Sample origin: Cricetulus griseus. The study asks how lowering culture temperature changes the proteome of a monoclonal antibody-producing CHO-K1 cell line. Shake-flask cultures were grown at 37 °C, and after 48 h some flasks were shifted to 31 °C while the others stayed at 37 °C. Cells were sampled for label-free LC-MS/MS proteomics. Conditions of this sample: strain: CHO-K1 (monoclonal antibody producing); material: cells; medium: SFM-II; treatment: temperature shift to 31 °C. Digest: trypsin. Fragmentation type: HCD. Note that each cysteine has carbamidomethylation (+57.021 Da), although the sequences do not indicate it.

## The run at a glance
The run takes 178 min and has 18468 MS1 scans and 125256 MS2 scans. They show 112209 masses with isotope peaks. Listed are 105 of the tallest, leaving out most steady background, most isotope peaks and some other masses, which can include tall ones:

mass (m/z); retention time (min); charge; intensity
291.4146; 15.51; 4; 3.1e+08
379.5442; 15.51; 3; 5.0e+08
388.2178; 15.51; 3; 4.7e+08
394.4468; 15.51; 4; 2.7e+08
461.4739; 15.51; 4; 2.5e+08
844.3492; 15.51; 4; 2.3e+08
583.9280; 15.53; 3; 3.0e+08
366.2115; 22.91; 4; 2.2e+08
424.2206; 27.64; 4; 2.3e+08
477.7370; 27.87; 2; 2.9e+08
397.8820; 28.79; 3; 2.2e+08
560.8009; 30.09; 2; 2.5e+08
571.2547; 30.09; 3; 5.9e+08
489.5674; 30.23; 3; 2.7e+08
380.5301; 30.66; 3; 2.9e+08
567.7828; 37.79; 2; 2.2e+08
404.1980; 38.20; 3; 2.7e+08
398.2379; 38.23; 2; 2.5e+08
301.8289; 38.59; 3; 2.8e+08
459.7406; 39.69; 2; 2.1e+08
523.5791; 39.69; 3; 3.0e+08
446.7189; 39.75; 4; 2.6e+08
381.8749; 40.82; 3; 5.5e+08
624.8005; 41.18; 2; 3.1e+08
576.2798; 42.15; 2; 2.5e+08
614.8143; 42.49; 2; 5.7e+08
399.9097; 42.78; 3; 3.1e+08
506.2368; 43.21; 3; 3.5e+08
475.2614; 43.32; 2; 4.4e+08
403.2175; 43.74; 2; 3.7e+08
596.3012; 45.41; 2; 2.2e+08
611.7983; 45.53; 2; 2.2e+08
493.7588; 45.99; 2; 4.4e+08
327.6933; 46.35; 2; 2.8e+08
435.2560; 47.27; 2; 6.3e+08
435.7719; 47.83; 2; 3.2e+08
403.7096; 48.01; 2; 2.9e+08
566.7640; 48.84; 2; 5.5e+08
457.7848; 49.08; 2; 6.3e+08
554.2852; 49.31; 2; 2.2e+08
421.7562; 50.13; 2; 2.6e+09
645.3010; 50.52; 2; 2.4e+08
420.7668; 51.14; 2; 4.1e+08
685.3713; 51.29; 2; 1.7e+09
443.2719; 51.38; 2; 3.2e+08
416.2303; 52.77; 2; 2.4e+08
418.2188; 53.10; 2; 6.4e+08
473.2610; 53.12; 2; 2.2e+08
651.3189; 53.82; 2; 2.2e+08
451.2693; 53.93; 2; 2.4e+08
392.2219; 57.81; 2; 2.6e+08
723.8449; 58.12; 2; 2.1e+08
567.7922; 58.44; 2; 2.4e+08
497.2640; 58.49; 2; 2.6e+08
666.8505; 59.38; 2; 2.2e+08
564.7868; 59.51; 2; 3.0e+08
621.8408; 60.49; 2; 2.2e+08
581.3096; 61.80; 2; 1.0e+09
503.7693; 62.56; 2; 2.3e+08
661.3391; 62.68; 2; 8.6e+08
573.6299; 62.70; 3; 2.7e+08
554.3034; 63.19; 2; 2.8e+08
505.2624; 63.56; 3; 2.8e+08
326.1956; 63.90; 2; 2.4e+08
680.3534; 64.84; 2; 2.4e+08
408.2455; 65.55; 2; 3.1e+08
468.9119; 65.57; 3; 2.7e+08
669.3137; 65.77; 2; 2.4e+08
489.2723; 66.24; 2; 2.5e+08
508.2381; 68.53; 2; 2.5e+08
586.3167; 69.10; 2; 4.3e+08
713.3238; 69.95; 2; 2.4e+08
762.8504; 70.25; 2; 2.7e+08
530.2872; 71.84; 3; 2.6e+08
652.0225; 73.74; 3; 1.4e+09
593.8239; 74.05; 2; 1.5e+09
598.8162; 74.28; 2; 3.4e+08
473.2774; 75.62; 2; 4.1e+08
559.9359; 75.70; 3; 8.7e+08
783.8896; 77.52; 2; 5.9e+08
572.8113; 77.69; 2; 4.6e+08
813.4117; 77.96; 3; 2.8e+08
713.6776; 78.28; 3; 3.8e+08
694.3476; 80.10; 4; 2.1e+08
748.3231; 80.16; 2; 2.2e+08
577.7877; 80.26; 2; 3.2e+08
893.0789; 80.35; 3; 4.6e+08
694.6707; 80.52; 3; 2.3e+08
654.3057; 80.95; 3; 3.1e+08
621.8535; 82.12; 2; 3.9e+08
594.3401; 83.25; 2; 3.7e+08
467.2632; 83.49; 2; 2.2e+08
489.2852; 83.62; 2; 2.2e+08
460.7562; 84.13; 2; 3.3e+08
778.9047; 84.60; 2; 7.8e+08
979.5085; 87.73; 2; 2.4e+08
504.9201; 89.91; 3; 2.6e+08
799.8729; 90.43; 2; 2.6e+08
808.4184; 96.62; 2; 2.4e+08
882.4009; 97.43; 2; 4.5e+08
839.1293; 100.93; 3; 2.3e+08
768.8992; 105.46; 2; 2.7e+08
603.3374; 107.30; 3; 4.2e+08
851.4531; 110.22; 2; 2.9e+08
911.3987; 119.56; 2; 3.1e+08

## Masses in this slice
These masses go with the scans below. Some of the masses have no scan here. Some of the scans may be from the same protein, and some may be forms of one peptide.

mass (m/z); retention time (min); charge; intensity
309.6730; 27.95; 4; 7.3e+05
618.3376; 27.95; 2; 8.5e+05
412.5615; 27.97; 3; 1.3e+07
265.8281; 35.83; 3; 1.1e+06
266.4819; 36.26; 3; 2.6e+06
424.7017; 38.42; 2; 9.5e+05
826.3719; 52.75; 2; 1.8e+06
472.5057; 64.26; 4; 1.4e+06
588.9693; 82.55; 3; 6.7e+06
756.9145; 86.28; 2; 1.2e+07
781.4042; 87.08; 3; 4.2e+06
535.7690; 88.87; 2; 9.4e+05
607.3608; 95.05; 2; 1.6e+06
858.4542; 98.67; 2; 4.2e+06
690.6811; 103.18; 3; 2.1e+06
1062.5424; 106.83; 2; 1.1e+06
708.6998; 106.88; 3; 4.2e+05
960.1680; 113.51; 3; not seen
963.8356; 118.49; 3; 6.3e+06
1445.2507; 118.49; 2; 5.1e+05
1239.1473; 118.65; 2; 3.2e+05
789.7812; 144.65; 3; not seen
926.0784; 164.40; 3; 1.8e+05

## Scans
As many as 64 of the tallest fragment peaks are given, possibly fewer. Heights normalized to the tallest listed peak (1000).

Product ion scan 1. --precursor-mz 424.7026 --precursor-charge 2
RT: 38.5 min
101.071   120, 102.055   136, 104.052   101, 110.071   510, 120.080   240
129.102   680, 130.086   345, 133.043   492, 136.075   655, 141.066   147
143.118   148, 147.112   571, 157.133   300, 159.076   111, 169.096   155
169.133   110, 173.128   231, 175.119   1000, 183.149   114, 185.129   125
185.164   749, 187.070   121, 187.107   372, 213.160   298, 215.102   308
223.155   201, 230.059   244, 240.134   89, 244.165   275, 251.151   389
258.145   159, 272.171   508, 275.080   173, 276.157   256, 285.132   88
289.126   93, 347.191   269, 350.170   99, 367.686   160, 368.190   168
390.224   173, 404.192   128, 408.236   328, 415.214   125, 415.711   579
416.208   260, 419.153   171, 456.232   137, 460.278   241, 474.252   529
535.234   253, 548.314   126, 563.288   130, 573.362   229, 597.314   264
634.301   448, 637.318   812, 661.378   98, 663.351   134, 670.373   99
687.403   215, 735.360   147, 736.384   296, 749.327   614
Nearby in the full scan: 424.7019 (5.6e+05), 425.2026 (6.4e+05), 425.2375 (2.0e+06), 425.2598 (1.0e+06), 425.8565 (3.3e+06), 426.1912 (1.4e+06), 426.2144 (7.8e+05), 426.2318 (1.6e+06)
Annotated peaks: 147.112 = y1 +K; 244.165 = y2 +P; 404.192 = y3 +C; 535.234 = y4 +M; 634.301 = y5 +V; 749.327 = y6 +D; 215.102 = b2 +VD; 129.102 = y1-H2O; 130.086 = y1-NH3; 187.107 = a2; 104.052 = M immonium; 133.043 = C(cam) immonium
First choice: VDVMCPK
Assignment confidence: confident, 99%
Other possibilities: n/a

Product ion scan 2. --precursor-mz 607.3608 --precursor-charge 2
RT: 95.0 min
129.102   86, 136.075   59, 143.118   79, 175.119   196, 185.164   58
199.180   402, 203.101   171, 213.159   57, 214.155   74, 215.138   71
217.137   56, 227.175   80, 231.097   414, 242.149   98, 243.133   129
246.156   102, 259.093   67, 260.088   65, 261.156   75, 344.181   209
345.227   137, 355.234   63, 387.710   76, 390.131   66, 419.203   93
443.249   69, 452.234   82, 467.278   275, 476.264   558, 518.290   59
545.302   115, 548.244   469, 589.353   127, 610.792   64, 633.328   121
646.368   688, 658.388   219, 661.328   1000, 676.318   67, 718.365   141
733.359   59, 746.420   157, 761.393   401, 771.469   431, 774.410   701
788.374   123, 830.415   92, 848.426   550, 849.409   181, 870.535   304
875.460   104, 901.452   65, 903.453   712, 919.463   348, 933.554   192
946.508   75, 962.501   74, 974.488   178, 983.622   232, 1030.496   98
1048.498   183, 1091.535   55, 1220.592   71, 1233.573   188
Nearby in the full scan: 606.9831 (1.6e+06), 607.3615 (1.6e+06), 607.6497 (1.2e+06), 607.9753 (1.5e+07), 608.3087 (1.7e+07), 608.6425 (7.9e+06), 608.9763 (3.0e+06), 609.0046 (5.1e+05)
Annotated peaks: 175.119 = y1 +R; 545.302 = y4 +EQI; 658.388 = y5 +L; 771.469 = y6 +L; 870.535 = y7 +V; 983.622 = y8 +L; 231.097 = b2 +TE; 344.181 = b3 +L; 443.249 = b4 +V; 203.101 = a2
First choice: TELVLLEQIR
Assignment confidence: confident, 99%
Other possibilities: n/a
Likely also present: RFDEILEASDGIMVAR, 3+, precursor 607.97. Ions: 246.156 = y2; 419.203 = b3; 476.264 = y4; 548.244 = b4; 646.368 = y6; 661.328 = b5; 761.393 = y7; 774.410 = b6; 848.426 = y8; 903.453 = b7; 919.463 = y9; 974.488 = b8; 1233.573 = b11

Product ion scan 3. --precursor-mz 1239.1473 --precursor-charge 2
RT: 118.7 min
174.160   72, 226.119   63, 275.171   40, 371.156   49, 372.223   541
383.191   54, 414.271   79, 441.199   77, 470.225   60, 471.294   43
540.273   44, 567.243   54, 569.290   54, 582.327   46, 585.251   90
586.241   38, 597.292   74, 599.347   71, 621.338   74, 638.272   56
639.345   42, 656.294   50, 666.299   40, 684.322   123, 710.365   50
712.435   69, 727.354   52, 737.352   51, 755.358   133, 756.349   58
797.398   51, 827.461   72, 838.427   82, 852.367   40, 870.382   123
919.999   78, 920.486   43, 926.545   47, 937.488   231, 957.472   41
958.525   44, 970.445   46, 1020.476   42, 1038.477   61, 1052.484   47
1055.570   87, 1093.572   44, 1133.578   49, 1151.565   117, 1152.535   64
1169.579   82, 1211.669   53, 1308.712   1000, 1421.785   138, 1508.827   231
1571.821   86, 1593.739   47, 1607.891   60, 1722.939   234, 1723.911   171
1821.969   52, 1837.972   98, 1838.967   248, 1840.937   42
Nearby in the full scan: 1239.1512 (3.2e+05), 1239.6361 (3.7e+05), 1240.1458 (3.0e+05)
Annotated peaks: 275.171 = y3 +GAK; 372.223 = y4 +P; 471.294 = y5 +V; 599.347 = y6 +Q; 712.435 = y7 +I; 827.461 = y8 +D; 926.545 = y9 +V; 1055.570 = y10 +E; 1211.669 = y12 +GV; 1308.712 = y13 +P; 1421.785 = y14 +L; 1508.827 = y15 +S; 1607.891 = y16 +V; 1722.939 = y17 +D; 1821.969 = y18 +V; 656.294 = b7; 755.358 = b8 +V; 870.382 = b9 +D; 1169.579 = b12 +VSL; 582.327 = y6-NH3; 638.272 = b7-H2O; 737.352 = b8-H2O; 852.367 = b9-H2O; 1038.477 = b11-H2O; 1151.565 = b12-H2O; 226.119 = PGA internal; 371.156 = SGPE internal; 383.191 = GPEV internal; 441.199 = PEVD internal; 597.292 = PGVEVD internal
First choice: GEVSGPEVDVSLPGVEVDIQVPGAK
Assignment confidence: probable, 90%
Other possibilities: n/a

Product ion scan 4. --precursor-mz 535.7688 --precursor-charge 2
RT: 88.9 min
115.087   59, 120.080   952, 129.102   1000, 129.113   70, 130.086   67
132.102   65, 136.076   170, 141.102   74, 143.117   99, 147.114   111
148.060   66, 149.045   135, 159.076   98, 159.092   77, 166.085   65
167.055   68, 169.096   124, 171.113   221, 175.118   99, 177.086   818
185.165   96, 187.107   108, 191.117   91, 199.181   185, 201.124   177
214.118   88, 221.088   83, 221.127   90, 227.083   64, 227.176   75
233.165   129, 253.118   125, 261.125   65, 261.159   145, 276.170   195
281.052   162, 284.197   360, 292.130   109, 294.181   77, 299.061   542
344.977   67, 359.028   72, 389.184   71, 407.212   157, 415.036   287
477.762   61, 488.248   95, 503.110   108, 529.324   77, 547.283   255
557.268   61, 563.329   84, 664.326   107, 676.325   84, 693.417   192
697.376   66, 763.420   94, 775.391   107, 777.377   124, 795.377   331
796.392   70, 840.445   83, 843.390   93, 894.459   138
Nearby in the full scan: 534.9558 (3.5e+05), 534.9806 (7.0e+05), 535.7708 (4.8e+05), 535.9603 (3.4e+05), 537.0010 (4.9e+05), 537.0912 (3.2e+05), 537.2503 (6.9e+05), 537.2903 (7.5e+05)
Annotated peaks: 177.086 = y2 +SA; 664.326 = y7; 276.170 = b2 +FK; 407.212 = b3 +M; 795.377 = b7; 894.459 = b8 +V; 159.076 = y2-H2O; 777.377 = b7-H2O; 389.184 = b7-H2O 2+; 292.130 = SFG internal; 488.248 = PSFGV internal; 120.080 = F immonium
First choice: FKMPSFGVSA
Assignment confidence: unlikely, 30%
Other possibilities: something unlisted (likely, 70%)

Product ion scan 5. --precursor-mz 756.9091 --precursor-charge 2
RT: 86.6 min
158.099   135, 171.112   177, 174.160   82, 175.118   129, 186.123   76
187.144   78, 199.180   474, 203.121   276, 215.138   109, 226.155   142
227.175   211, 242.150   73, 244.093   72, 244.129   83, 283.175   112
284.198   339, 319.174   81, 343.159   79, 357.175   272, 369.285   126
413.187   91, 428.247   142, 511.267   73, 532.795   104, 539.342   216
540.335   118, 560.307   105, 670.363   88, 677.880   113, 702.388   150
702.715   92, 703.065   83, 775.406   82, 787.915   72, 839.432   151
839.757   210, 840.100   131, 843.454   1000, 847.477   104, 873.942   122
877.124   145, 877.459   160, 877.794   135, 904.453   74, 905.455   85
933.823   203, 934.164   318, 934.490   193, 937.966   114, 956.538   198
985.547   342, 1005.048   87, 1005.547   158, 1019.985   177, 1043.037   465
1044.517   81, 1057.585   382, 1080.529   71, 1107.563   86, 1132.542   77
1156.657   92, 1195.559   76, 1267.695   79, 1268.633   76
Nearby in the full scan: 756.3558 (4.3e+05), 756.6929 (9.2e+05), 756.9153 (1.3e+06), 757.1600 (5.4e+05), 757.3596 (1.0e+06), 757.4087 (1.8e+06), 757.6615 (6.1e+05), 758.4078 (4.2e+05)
Annotated peaks: 560.307 = y5; 843.454 = y8 +PSV; 956.538 = y9 +L; 1057.585 = y10 +T; 1156.657 = y11 +V; 171.112 = b2 +LG; 242.150 = b3 +A; 357.175 = b4 +D; 244.093 = GAD internal; 343.159 = GADV internal
First choice: LGADVTLPSVQGDLK
Assignment confidence: probable, 90%
Other possibilities: n/a

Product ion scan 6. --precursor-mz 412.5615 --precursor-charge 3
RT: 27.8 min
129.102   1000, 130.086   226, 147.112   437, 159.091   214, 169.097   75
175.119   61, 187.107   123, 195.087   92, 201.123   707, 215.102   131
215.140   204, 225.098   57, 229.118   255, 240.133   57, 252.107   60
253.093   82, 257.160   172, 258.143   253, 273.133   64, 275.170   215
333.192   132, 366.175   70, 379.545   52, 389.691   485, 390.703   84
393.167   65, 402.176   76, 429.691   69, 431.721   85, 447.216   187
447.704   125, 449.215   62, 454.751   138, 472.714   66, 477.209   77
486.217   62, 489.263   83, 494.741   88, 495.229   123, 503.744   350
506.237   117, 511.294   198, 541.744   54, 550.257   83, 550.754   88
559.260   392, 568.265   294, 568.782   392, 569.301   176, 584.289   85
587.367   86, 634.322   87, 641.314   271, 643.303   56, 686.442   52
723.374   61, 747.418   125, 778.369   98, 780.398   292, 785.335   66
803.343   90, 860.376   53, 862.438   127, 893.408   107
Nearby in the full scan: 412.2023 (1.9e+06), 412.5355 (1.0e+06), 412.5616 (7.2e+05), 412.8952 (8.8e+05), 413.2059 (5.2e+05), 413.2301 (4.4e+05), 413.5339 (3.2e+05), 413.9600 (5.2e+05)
Annotated peaks: 147.112 = y1 +K; 275.170 = y2 +Q; 489.263 = y4 +VD; 723.374 = y6 +PH; 780.398 = y7 +G; 390.703 = y7 2+; 454.751 = y8 2+ +K; 511.294 = y9 2+ +L; 215.102 = b2 +VD; 257.160 = b5 2+ +LKG; 747.418 = b7 +PH; 129.102 = y1-H2O; 130.086 = y1-NH3; 258.143 = y2-NH3; 187.107 = a2; 449.215 = PHVD internal
First choice: VDLKGPHVDQK
Assignment confidence: confident, 99%
Other possibilities: n/a

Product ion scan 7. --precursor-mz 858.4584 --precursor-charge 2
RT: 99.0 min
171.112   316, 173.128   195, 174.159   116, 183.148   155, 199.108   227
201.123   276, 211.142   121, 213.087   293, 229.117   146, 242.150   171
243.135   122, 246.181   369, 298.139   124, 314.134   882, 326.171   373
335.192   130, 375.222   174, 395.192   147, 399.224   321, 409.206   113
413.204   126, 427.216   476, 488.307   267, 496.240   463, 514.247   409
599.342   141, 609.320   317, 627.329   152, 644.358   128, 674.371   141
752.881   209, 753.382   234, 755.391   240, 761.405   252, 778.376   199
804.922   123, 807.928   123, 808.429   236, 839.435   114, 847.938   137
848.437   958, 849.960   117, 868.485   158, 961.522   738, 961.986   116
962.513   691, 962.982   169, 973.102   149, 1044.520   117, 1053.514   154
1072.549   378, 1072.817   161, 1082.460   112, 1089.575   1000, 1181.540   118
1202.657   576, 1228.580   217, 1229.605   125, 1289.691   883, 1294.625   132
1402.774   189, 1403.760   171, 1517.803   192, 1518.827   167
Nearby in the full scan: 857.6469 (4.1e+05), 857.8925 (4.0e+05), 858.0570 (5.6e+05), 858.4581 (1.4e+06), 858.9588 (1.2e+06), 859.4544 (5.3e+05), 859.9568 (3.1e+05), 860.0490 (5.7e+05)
Annotated peaks: 246.181 = y2 +VK; 375.222 = y3 +E; 488.307 = y4 +L; 674.371 = y6 +AD; 761.405 = y7 +S; 848.437 = y8 +S; 961.522 = y9 +L; 1089.575 = y10 +Q; 1202.657 = y11 +I; 1289.691 = y12 +S; 1402.774 = y13 +L; 1517.803 = y14 +D; 807.928 = y15 2+ +P; 199.108 = b2 +TP; 314.134 = b3 +D; 427.216 = b4 +L; 514.247 = b5 +S; 627.329 = b6 +I; 755.391 = b7 +Q; 868.485 = b8 +L; 1072.549 = y10-NH3; 409.206 = b4-H2O; 496.240 = b5-H2O; 609.320 = b6-H2O; 171.112 = a2; 399.224 = a4; 599.342 = a6; 173.128 = LS-CO internal; 201.123 = LS internal; 213.087 = PD internal; 229.117 = DL internal; 242.150 = IQ internal; 243.135 = LE internal; 326.171 = PDL internal; 413.204 = PDLS internal; 808.429 = y15 2+ isotope
First choice: TPDLSIQLSSADLEVK
Assignment confidence: confident, 99%
Other possibilities: n/a

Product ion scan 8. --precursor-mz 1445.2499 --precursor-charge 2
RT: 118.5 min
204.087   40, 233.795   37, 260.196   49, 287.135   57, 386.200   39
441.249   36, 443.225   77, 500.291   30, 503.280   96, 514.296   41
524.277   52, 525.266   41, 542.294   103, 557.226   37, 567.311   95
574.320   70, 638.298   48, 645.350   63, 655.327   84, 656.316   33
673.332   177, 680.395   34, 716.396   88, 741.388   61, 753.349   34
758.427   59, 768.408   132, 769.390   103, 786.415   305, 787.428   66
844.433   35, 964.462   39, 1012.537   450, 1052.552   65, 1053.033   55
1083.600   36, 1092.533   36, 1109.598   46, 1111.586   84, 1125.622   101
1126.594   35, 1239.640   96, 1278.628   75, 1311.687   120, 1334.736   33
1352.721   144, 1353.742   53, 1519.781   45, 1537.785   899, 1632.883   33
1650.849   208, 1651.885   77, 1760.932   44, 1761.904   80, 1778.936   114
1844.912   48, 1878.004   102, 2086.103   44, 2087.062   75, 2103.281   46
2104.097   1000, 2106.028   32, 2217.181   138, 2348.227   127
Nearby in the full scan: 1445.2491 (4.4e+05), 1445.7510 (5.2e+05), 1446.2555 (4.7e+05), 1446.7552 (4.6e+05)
Annotated peaks: 260.196 = y2 +LK; 503.280 = y5 +GAD; 574.320 = y6 +A; 645.350 = y7 +A; 716.396 = y8 +A; 1012.537 = y11 +PAQ; 1125.622 = y12 +L; 1311.687 = y14 +GE; 1537.785 = y16 +PE; 769.390 = y16 2+; 1650.849 = y17 +L; 1778.936 = y18 +Q; 2104.097 = y21 +PEV; 1052.552 = y21 2+; 2217.181 = y22 +L; 2348.227 = y23 +M; 287.135 = b3 +TGQ; 386.200 = b4 +V; 443.225 = b5 +G; 542.294 = b6 +V; 673.332 = b7 +M; 786.415 = b8 +L; 1111.586 = b11 +PEV; 1239.640 = b12 +Q; 1352.721 = b13 +L; 1519.781 = y16-H2O; 1632.883 = y17-H2O; 1760.932 = y18-H2O; 1761.904 = y18-NH3; 2086.103 = y21-H2O; 2087.062 = y21-NH3; 524.277 = b6-H2O; 525.266 = b6-NH3; 655.327 = b7-H2O; 656.316 = b7-NH3; 768.408 = b8-H2O; 1334.736 = b13-H2O; 514.296 = a6; 758.427 = a8; 567.311 = PEVQL internal
First choice: TGQVGVMLPEVQLPEGELPAQAAAGADLK
Assignment confidence: confident, 98%
Other possibilities: n/a

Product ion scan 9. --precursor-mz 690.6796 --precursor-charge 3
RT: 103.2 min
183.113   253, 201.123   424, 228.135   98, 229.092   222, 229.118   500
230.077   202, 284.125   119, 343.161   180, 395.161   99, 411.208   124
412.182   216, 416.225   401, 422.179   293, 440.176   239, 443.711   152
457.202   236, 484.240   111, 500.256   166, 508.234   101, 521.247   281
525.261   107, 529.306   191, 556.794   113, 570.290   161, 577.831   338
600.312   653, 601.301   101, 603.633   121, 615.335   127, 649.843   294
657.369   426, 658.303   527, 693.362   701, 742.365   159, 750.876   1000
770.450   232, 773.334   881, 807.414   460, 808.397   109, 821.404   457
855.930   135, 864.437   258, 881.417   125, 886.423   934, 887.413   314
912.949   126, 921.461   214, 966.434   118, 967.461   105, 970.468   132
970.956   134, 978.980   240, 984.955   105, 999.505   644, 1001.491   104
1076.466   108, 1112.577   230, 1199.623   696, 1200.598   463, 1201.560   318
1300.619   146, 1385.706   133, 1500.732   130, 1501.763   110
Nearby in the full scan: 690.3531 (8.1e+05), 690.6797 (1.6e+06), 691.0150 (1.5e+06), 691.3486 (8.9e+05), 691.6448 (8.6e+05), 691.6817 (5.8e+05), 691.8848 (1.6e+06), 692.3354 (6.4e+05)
Annotated peaks: 422.179 = y3 +CSR; 521.247 = y4 +V; 658.303 = y5 +H; 773.334 = y6 +D; 886.423 = y7 +I; 443.711 = y7 2+; 999.505 = y8 +L; 500.256 = y8 2+; 1112.577 = y9 +L; 556.794 = y9 2+; 1199.623 = y10 +S; 600.312 = y10 2+; 649.843 = y11 2+ +V; 1385.706 = y12 +S; 693.362 = y12 2+; 1500.732 = y13 +D; 750.876 = y13 2+; 807.414 = y14 2+ +L; 864.437 = y15 2+ +N; 921.461 = y16 2+ +N; 978.980 = y17 2+ +D; 229.118 = b2 +LD; 343.161 = b3 +N; 457.202 = b4 +N; 570.290 = b5 +L; 742.365 = y13-NH3 2+; 855.930 = y15-NH3 2+; 912.949 = y16-NH3 2+; 970.468 = y17-NH3 2+; 440.176 = b4-NH3; 201.123 = a2; 228.135 = NL internal; 229.092 = NN internal; 230.077 = DN internal
First choice: LDNNLDSVSLLIDHVCSR
Assignment confidence: confident, 99%
Other possibilities: n/a
Likely also present: SIGMHPDDIYAVIQIPGSR, 3+, precursor 690.35. Ions: 416.225 = y4; 529.306 = y5; 657.369 = y6; 770.450 = y7; 966.434 = b9

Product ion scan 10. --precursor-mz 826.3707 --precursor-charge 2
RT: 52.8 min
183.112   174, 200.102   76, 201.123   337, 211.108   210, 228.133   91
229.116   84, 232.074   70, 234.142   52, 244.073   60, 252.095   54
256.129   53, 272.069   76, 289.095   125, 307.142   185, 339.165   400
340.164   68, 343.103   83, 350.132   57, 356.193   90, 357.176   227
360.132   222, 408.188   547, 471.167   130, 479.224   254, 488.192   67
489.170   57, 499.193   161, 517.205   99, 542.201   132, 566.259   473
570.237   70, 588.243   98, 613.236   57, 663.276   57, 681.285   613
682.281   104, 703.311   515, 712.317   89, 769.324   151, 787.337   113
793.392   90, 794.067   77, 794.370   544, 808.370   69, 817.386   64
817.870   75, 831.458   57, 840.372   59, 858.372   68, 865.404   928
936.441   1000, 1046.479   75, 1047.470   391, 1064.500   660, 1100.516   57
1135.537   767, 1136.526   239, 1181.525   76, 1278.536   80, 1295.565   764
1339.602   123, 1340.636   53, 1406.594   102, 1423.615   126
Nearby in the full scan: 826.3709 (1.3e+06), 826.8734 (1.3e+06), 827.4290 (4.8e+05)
Annotated peaks: 307.142 = y2 +CK; 408.188 = y3 +T; 479.224 = y4 +A; 566.259 = y5 +S; 681.285 = y6 +D; 794.370 = y7 +I; 865.404 = y8 +A; 936.441 = y9 +A; 1064.500 = y10 +Q; 1135.537 = y11 +A; 1295.565 = y12 +C; 1423.615 = y13 +Q; 712.317 = y13 2+; 229.116 = b2 +EV; 357.176 = b3 +Q; 517.205 = b4 +C; 588.243 = b5 +A; 787.337 = b7 +QA; 858.372 = b8 +A; 663.276 = y6-H2O; 1046.479 = y10-H2O; 1047.470 = y10-NH3; 1278.536 = y12-NH3; 1406.594 = y13-NH3; 703.311 = y13-H2O 2+; 211.108 = b2-H2O; 339.165 = b3-H2O; 499.193 = b4-H2O; 570.237 = b5-H2O; 769.324 = b7-H2O; 840.372 = b8-H2O; 201.123 = a2; 200.102 = AQ internal; 228.133 = VQ internal; 232.074 = CA internal; 289.095 = QC internal; 360.132 = QCA internal; 488.192 = QCAQ internal
First choice: EVQCAQAAIDSATCK
Assignment confidence: confident, 99%
Other possibilities: n/a

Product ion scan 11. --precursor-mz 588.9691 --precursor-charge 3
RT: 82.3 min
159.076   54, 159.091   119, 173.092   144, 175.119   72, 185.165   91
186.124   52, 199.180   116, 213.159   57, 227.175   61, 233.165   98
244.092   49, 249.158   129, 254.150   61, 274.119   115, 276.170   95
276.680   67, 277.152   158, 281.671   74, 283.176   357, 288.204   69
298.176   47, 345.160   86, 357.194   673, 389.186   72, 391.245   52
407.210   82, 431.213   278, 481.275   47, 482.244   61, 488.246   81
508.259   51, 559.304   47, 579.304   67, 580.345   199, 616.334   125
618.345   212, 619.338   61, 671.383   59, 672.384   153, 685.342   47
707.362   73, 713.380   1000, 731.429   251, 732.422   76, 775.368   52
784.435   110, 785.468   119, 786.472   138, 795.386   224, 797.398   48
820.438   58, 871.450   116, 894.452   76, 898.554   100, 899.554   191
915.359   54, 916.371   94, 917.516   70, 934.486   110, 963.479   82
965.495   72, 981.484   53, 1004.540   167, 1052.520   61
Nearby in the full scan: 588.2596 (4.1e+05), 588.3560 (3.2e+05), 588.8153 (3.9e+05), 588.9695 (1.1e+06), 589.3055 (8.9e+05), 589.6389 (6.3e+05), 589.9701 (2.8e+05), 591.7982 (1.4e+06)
Annotated peaks: 431.213 = y4; 559.304 = y5 +K; 616.334 = y6 +G; 713.380 = y7 +P; 357.194 = y7 2+; 871.450 = y9 +SA; 276.170 = b2 +FK; 407.210 = b3 +M; 795.386 = b7; 894.452 = b8 +V; 981.484 = b9 +S; 1052.520 = b10 +A; 389.186 = b7-H2O 2+; 963.479 = b9-H2O; 482.244 = b9-H2O 2+; 159.076 = SA internal; 186.124 = GK internal; 283.176 = PGK internal; 298.176 = PTV internal; 481.275 = PGKPT internal; 488.246 = PSFGV internal; 580.345 = PGKPTV internal
First choice: FKMPSFGVSAPGKPTVD
Assignment confidence: confident, 99%
Other possibilities: n/a

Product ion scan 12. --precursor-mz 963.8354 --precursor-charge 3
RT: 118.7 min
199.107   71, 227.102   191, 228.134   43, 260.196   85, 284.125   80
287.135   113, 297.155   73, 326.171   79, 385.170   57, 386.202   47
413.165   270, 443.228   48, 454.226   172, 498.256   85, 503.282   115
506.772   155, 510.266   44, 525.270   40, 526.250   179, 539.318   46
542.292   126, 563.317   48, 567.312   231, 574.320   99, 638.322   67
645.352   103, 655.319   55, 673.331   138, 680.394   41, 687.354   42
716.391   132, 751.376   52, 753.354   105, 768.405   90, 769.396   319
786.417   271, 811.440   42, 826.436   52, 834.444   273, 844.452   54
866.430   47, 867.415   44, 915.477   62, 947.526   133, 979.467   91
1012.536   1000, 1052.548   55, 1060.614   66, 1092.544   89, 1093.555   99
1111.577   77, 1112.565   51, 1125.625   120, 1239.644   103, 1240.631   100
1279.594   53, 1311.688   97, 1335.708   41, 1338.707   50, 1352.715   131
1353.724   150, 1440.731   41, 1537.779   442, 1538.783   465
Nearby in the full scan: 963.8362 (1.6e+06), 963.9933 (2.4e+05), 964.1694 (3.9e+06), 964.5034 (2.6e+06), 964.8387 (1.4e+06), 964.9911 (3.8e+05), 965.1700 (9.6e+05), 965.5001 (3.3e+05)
The same neutral mass as scan 8, in a different charge state and at about the same time. Shared peaks include scan 8's y7, y8, y11, y12, y14, y16, y16 2+ and y21 2+.
Annotated peaks: 260.196 = y2 +LK; 503.282 = y5 +GAD; 574.320 = y6 +A; 645.352 = y7 +A; 716.391 = y8 +A; 844.452 = y9 +Q; 915.477 = y10 +A; 1012.536 = y11 +P; 506.772 = y11 2+; 1125.625 = y12 +L; 563.317 = y12 2+; 1311.688 = y14 +GE; 1440.731 = y15 +E; 1537.779 = y16 +P; 769.396 = y16 2+; 1052.548 = y21 2+; 287.135 = b3 +TGQ; 386.202 = b4 +V; 443.228 = b5 +G; 542.292 = b6 +V; 673.331 = b7 +M; 786.417 = b8 +L; 1111.577 = b11 +PEV; 1239.644 = b12 +Q; 1352.715 = b13 +L; 826.436 = y9-H2O; 498.256 = y11-NH3 2+; 525.270 = b6-NH3; 655.319 = b7-H2O; 768.405 = b8-H2O; 1335.708 = b13-NH3; 199.107 = PE-CO internal; 227.102 = PE internal; 228.134 = QV internal; 284.125 = PEG internal; 297.155 = PAQ internal; 326.171 = PEV internal; 413.165 = PEGE internal; 454.226 = PEVQ internal; 526.250 = PEGEL internal; 567.312 = PEVQL internal; 1353.724 = b13 isotope; 1538.783 = y16 isotope
First choice: TGQVGVMLPEVQLPEGELPAQAAAGADLK
Assignment confidence: confident, 99%
Other possibilities: n/a
Likely also present: LAM[+15.9949]QEFMILPVGASTFR, 2+, precursor 963.99. Ions: 510.266 = y4; 638.322 = y6; 834.444 = y8; 947.526 = y9; 1060.614 = y10

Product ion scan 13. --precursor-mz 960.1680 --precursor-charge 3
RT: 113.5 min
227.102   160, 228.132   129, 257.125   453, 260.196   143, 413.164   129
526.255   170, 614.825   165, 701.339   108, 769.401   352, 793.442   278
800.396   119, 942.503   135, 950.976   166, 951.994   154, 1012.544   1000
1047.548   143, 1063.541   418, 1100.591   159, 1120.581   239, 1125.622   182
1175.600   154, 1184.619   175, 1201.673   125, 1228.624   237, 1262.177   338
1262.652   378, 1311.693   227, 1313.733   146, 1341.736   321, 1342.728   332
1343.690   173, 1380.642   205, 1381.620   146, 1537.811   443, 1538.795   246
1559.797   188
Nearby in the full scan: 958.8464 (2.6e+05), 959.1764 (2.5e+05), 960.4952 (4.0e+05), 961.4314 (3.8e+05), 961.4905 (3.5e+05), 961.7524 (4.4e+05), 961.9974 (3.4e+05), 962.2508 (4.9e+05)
Annotated peaks: 260.196 = y2 +LK; 1012.544 = y11; 1125.622 = y12 +L; 1311.693 = y14 +GE; 1537.811 = y16 +PE; 769.401 = y16 2+; 1063.541 = y21 2+; 1262.177 = y25 2+; 257.125 = b3 +AGQ; 1100.591 = b11; 1228.624 = b12 +Q; 1341.736 = b13 +L; 1175.600 = y23-NH3 2+; 227.102 = PE internal; 526.255 = PEGEL internal; 1342.728 = b13 isotope
First choice: AGQVGVQLPEVQLPEGELPAQAAAGADLK plus a sodium ion in place of a proton (+21.982 Da), site not determined
Assignment confidence: possible, 40%
Other possibilities: something unlisted (possible, 60%)

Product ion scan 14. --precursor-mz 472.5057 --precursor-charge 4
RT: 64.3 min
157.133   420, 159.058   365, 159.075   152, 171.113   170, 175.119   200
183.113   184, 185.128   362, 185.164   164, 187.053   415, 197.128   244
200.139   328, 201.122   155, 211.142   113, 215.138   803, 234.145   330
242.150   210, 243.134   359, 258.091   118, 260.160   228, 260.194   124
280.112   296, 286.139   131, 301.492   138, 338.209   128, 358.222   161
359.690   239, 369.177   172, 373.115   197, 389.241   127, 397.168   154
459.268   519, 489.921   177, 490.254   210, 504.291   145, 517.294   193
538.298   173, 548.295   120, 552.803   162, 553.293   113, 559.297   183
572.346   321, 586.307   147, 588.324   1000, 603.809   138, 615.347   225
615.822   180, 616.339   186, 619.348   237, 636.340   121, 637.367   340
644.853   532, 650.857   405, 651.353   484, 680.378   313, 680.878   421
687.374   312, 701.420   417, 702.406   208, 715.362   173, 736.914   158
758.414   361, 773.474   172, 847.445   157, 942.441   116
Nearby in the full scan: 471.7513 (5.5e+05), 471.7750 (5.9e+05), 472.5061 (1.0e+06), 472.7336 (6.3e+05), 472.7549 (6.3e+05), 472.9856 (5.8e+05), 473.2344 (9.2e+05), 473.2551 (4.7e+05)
Annotated peaks: 234.145 = y2 +SK; 548.295 = y5 +AKD; 619.348 = y6 +A; 847.445 = y8 +DL; 552.803 = y10 2+ +EK; 588.324 = y11 2+ +A; 644.853 = y12 2+ +L; 680.378 = y13 2+ +A; 736.914 = y14 2+ +L; 243.134 = b2 +LE; 636.340 = y12-NH3 2+; 397.168 = b4-H2O; 215.138 = a2; 286.139 = GDL internal; 680.878 = y13 2+ isotope
First choice: LEGDLALAEKDLAAKDSK
Assignment confidence: confident, 99%
Other possibilities: n/a

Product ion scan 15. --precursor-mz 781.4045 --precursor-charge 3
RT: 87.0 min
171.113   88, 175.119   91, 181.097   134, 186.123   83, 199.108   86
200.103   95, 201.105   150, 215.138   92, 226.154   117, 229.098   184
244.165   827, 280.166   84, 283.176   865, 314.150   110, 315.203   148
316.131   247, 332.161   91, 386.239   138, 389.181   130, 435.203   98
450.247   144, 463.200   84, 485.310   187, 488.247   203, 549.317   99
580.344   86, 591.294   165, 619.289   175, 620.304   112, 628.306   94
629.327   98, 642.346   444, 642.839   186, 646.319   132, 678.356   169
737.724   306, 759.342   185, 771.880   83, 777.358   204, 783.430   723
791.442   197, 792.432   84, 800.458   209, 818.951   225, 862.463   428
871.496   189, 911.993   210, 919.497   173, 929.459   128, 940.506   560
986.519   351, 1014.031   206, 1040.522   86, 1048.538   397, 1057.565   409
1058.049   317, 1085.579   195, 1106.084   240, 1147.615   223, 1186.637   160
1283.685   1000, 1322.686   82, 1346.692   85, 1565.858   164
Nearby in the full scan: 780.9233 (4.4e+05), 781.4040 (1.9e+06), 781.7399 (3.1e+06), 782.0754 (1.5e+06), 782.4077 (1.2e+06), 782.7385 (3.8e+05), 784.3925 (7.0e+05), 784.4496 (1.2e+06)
Annotated peaks: 244.165 = y2 +PK; 315.203 = y3 +A; 386.239 = y4 +A; 485.310 = y5 +V; 800.458 = y8 +SLD; 871.496 = y9 +A; 986.519 = y10 +D; 1085.579 = y11 +V; 1186.637 = y12 +T; 1283.685 = y13 +P; 642.346 = y13 2+; 1565.858 = y16 +PGK; 783.430 = y16 2+; 818.951 = y17 2+ +A; 862.463 = y18 2+ +S; 911.993 = y19 2+ +V; 940.506 = y20 2+ +G; 1014.031 = y21 2+ +F; 1057.565 = y22 2+ +S; 1106.084 = y23 2+ +P; 737.724 = y23 3+; 229.098 = b2 +MP; 316.131 = b3 +S; 463.200 = b4 +F; 619.289 = b6 +GV; 777.358 = b8 +SA; 629.327 = b13 2+; 771.880 = b16 2+ +VDA; 929.459 = b19 2+ +SLD; 226.154 = y2-H2O; 1048.538 = y22-H2O 2+; 759.342 = b8-H2O; 620.304 = b13-H2O 2+; 201.105 = a2; 435.203 = a4; 591.294 = a6; 171.113 = VA internal; 181.097 = PT-H2O internal; 186.123 = GK internal; 199.108 = PT internal; 283.176 = PGK internal; 314.150 = PSF-H2O internal; 332.161 = PSF internal; 389.181 = PSFG internal; 488.247 = PSFGV internal; 580.344 = PGKPTV internal
First choice: MPSFGVSAPGKPTVDASLDVAAPK
Assignment confidence: confident, 99%
Other possibilities: n/a

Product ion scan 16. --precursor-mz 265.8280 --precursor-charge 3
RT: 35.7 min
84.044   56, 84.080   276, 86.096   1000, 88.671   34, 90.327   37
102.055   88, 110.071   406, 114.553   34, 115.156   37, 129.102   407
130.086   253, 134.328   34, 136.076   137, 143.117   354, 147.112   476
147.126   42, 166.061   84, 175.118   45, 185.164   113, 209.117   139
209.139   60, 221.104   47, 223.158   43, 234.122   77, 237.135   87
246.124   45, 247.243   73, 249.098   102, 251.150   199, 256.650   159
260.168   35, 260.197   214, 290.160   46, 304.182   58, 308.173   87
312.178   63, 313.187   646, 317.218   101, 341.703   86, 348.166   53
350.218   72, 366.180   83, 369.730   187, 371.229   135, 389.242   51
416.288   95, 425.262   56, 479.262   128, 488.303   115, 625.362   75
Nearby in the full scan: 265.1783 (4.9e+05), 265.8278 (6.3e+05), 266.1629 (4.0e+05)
Annotated peaks: 147.112 = y1 +K; 260.197 = y2 +L; 389.242 = y3 +E; 488.303 = y4 +V; 625.362 = y5 +H; 313.187 = y5 2+; 369.730 = y6 2+ +L; 308.173 = b3 +GLH; 129.102 = y1-H2O; 130.086 = y1-NH3; 371.229 = y3-H2O; 304.182 = y5-H2O 2+; 290.160 = b3-H2O; 143.117 = a2; 209.139 = HV-CO internal; 237.135 = HV internal; 251.150 = LH internal; 348.166 = HVE-H2O internal; 350.218 = LHV internal; 366.180 = HVE internal; 479.262 = LHVE internal; 84.044 = E-H2O immonium; 84.080 = K-NH3 immonium; 86.096 = L/I immonium; 102.055 = E immonium; 110.071 = H immonium
First choice: GLHVELK
Assignment confidence: confident, 99%
Other possibilities: n/a

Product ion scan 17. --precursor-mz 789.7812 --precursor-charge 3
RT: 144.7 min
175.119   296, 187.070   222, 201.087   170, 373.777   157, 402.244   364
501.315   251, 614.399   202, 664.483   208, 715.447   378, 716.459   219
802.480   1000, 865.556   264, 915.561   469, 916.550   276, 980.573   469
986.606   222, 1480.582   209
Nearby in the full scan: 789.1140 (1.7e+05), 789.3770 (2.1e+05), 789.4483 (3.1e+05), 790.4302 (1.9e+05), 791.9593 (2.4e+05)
Annotated peaks: -
First choice: no confident match
Seems to contain ions of: KPLVIIAEDVDGEALSTLVLNR, 3+, precursor 789.11. Ions: 175.119 = y1; 402.244 = y3; 501.315 = y4; 614.399 = y5; 715.447 = y6; 802.480 = y7; 915.561 = y8

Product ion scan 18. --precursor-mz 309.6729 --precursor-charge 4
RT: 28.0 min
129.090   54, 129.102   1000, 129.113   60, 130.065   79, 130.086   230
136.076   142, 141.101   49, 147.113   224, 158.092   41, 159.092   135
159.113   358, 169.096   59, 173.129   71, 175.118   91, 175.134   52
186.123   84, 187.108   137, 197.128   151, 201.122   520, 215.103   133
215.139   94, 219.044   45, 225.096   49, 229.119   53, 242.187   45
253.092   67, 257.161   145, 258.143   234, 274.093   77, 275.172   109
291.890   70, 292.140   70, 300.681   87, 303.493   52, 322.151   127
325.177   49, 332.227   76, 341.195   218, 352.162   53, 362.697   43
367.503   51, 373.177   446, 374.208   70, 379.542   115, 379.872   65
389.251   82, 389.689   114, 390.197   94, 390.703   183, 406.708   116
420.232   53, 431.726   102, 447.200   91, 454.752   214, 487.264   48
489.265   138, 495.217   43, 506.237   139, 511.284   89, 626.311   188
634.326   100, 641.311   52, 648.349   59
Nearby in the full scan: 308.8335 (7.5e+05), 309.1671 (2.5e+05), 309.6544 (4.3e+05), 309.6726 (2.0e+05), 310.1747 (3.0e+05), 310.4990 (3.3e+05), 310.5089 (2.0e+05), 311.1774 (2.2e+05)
Same neutral mass as scan 6, in a different charge state and at about the same time. Recurring here: that scan's b2, y1, y2, y4, y7 2+, y8 2+ and y9 2+.
Annotated peaks: 147.113 = y1 +K; 275.172 = y2 +Q; 390.197 = y3 +D; 489.265 = y4 +V; 390.703 = y7 2+ +GPH; 454.752 = y8 2+ +K; 511.284 = y9 2+ +L; 341.195 = y9 3+; 379.542 = y10 3+ +D; 215.103 = b2 +VD; 374.208 = b7 2+; 129.102 = y1-H2O; 130.086 = y1-NH3; 257.161 = y2-H2O; 258.143 = y2-NH3; 373.177 = y3-NH3; 187.108 = a2; 292.140 = GPH internal; 352.162 = HVD internal; 420.232 = KGPH internal
First choice: VDLKGPHVDQK
Assignment confidence: confident, 99%
Other possibilities: n/a

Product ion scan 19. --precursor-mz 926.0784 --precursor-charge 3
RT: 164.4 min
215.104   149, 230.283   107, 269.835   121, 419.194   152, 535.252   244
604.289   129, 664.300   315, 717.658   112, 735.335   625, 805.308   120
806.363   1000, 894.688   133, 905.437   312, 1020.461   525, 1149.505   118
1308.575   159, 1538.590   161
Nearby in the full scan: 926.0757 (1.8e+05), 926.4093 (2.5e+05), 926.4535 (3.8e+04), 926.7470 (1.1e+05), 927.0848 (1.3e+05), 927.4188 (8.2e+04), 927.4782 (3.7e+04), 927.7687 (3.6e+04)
Annotated peaks: 535.252 = y4; 664.300 = y5 +E; 735.335 = y6 +A; 806.363 = y7 +A; 905.437 = y8 +V; 1020.461 = y9 +D; 1308.575 = y11 +CQ; 1538.590 = y13 +DD; 419.194 = b4-H2O; 215.104 = VD internal
First choice: YSSVVFLEVDVDDCQDVAAECEVK
Assignment confidence: probable, 90%
Other possibilities: n/a

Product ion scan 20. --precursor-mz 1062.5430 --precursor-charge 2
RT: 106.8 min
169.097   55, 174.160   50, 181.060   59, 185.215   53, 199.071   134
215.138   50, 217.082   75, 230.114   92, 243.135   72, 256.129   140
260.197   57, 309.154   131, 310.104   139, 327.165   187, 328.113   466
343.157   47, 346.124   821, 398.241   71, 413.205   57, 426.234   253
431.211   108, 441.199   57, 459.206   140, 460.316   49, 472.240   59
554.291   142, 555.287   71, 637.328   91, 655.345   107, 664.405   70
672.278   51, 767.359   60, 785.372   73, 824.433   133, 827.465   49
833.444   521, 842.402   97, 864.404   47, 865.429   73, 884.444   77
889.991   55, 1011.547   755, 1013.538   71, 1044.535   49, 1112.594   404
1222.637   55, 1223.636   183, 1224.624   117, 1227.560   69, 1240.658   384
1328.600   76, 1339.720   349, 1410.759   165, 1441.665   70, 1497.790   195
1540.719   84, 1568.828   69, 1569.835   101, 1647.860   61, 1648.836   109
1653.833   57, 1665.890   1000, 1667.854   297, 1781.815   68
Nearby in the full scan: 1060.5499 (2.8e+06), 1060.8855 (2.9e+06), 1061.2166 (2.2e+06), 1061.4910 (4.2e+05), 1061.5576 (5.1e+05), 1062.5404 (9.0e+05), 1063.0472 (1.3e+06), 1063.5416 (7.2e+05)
Annotated peaks: 260.197 = y2 +LK; 460.316 = y4 +SL; 664.405 = y6 +GF; 827.465 = y7 +Y; 1011.547 = y9 +PS; 1112.594 = y10 +T; 1240.658 = y11 +Q; 1339.720 = y12 +V; 1410.759 = y13 +A; 1497.790 = y14 +S; 1568.828 = y15 +A; 1665.890 = y16 +P; 833.444 = y16 2+; 889.991 = y17 2+ +I; 217.082 = b2 +ES; 346.124 = b3 +E; 459.206 = b4 +I; 785.372 = b8; 884.444 = b9 +V; 1222.637 = y11-H2O; 1223.636 = y11-NH3; 1647.860 = y16-H2O; 1648.836 = y16-NH3; 824.433 = y16-H2O 2+; 199.071 = b2-H2O; 328.113 = b3-H2O; 441.199 = b4-H2O; 767.359 = b8-H2O; 431.211 = a4; 169.097 = PA internal; 215.138 = EI-CO internal; 230.114 = QT internal; 243.135 = EI internal; 256.129 = PAS internal; 309.154 = QTP-H2O internal; 327.165 = QTP internal; 426.234 = VQTP internal; 554.291 = PASAVQ internal; 1569.835 = y15 isotope
First choice: ESEIPASAVQTPSYGFSLLK
Assignment confidence: confident, 99%
Other possibilities: n/a

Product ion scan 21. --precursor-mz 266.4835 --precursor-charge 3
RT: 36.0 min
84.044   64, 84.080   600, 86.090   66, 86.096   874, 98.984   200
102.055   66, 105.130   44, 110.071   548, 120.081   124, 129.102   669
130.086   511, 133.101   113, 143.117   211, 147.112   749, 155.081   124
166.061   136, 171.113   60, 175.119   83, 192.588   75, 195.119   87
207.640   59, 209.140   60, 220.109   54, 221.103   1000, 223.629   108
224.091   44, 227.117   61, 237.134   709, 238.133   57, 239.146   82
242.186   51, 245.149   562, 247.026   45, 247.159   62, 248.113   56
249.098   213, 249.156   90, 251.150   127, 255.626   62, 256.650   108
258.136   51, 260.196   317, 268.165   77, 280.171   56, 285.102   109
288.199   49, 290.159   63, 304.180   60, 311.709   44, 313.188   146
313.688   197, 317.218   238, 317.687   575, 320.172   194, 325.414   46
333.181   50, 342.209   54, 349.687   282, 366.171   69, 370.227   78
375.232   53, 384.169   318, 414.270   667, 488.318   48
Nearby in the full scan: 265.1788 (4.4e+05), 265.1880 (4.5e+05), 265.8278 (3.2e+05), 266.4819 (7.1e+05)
Annotated peaks: 147.112 = y1 +K; 260.196 = y2 +L; 317.218 = y3 +G; 414.270 = y4 +P; 207.640 = y4 2+; 349.687 = y6 2+ +HM[+15.9949]; 237.134 = b2 +VH; 384.169 = b3 +M[+15.9949]; 192.588 = b3 2+; 129.102 = y1-H2O; 130.086 = y1-NH3; 242.186 = y2-H2O; 317.687 = y6-CH4SO 2+; 320.172 = b3-CH4SO; 209.140 = a2; 245.149 = parent-CH4SO 3+; 143.117 = GL-CO internal; 155.081 = PG internal; 171.113 = GL internal; 268.165 = PGL internal; 285.102 = HM[+15.9949] internal; 84.080 = K-NH3 immonium; 86.096 = L/I immonium; 110.071 = H immonium
First choice: VHM[+15.9949]PGLK
Assignment confidence: probable, 90%
Other possibilities: n/a

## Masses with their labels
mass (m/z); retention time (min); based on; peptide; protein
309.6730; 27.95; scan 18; VDLKGPHVDQK; Ahnak2
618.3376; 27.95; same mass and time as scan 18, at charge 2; VDLKGPHVDQK; Ahnak2
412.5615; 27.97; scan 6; VDLKGPHVDQK; Ahnak2
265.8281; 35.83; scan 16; GLHVELK; Ahnak2
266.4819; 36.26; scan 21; VHM[+15.9949]PGLK; Ahnak2
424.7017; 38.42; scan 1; VDVMCPK; Ahnak2
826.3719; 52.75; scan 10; EVQCAQAAIDSATCK; Ahnak2
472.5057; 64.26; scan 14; LEGDLALAEKDLAAKDSK; Ahnak2
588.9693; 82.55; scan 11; FKMPSFGVSAPGKPTVD; Ahnak2
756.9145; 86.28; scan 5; LGADVTLPSVQGDLK; Ahnak2
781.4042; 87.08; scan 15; MPSFGVSAPGKPTVDASLDVAAPK; Ahnak2
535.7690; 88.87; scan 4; FKMPSFGVSA (only a guess); Ahnak2, if the peptide is right
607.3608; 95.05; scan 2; TELVLLEQIR; Ahnak2
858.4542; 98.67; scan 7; TPDLSIQLSSADLEVK; Ahnak2
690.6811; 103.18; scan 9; LDNNLDSVSLLIDHVCSR; Wdr26
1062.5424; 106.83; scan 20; ESEIPASAVQTPSYGFSLLK; Ahnak2
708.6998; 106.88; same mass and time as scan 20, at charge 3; ESEIPASAVQTPSYGFSLLK; Ahnak2
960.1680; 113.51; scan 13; AGQVGVQLPEVQLPEGELPAQAAAGADLK + a sodium ion in place of a proton (+21.982 Da) (site open) (only a guess); Ahnak2, if the peptide is right
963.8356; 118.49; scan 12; TGQVGVMLPEVQLPEGELPAQAAAGADLK; Ahnak2
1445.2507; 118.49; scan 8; TGQVGVMLPEVQLPEGELPAQAAAGADLK; Ahnak2
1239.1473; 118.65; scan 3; GEVSGPEVDVSLPGVEVDIQVPGAK; Ahnak2
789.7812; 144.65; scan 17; unassigned; -
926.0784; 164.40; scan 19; YSSVVFLEVDVDDCQDVAAECEVK; Txn

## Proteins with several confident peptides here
- Scans 1, 2, 3, 5, 6, 7, 8, 10, 11, 12, 14, 15, 16, 18, 20 and 21: 14 peptides of Protein AHNAK2 isoform X2 (Ahnak2, A0A9J7FZR3). These scans cover residues 900-910, 921-945, 969-985, 1060-1066, 1116-1133, 1141-1195, 1699-1727, 3086-3092, 5271-5277, 5853-5867, 5943-5962 and 6201-6210 of its 6223 residues. Scans 4 and 13 may belong here too.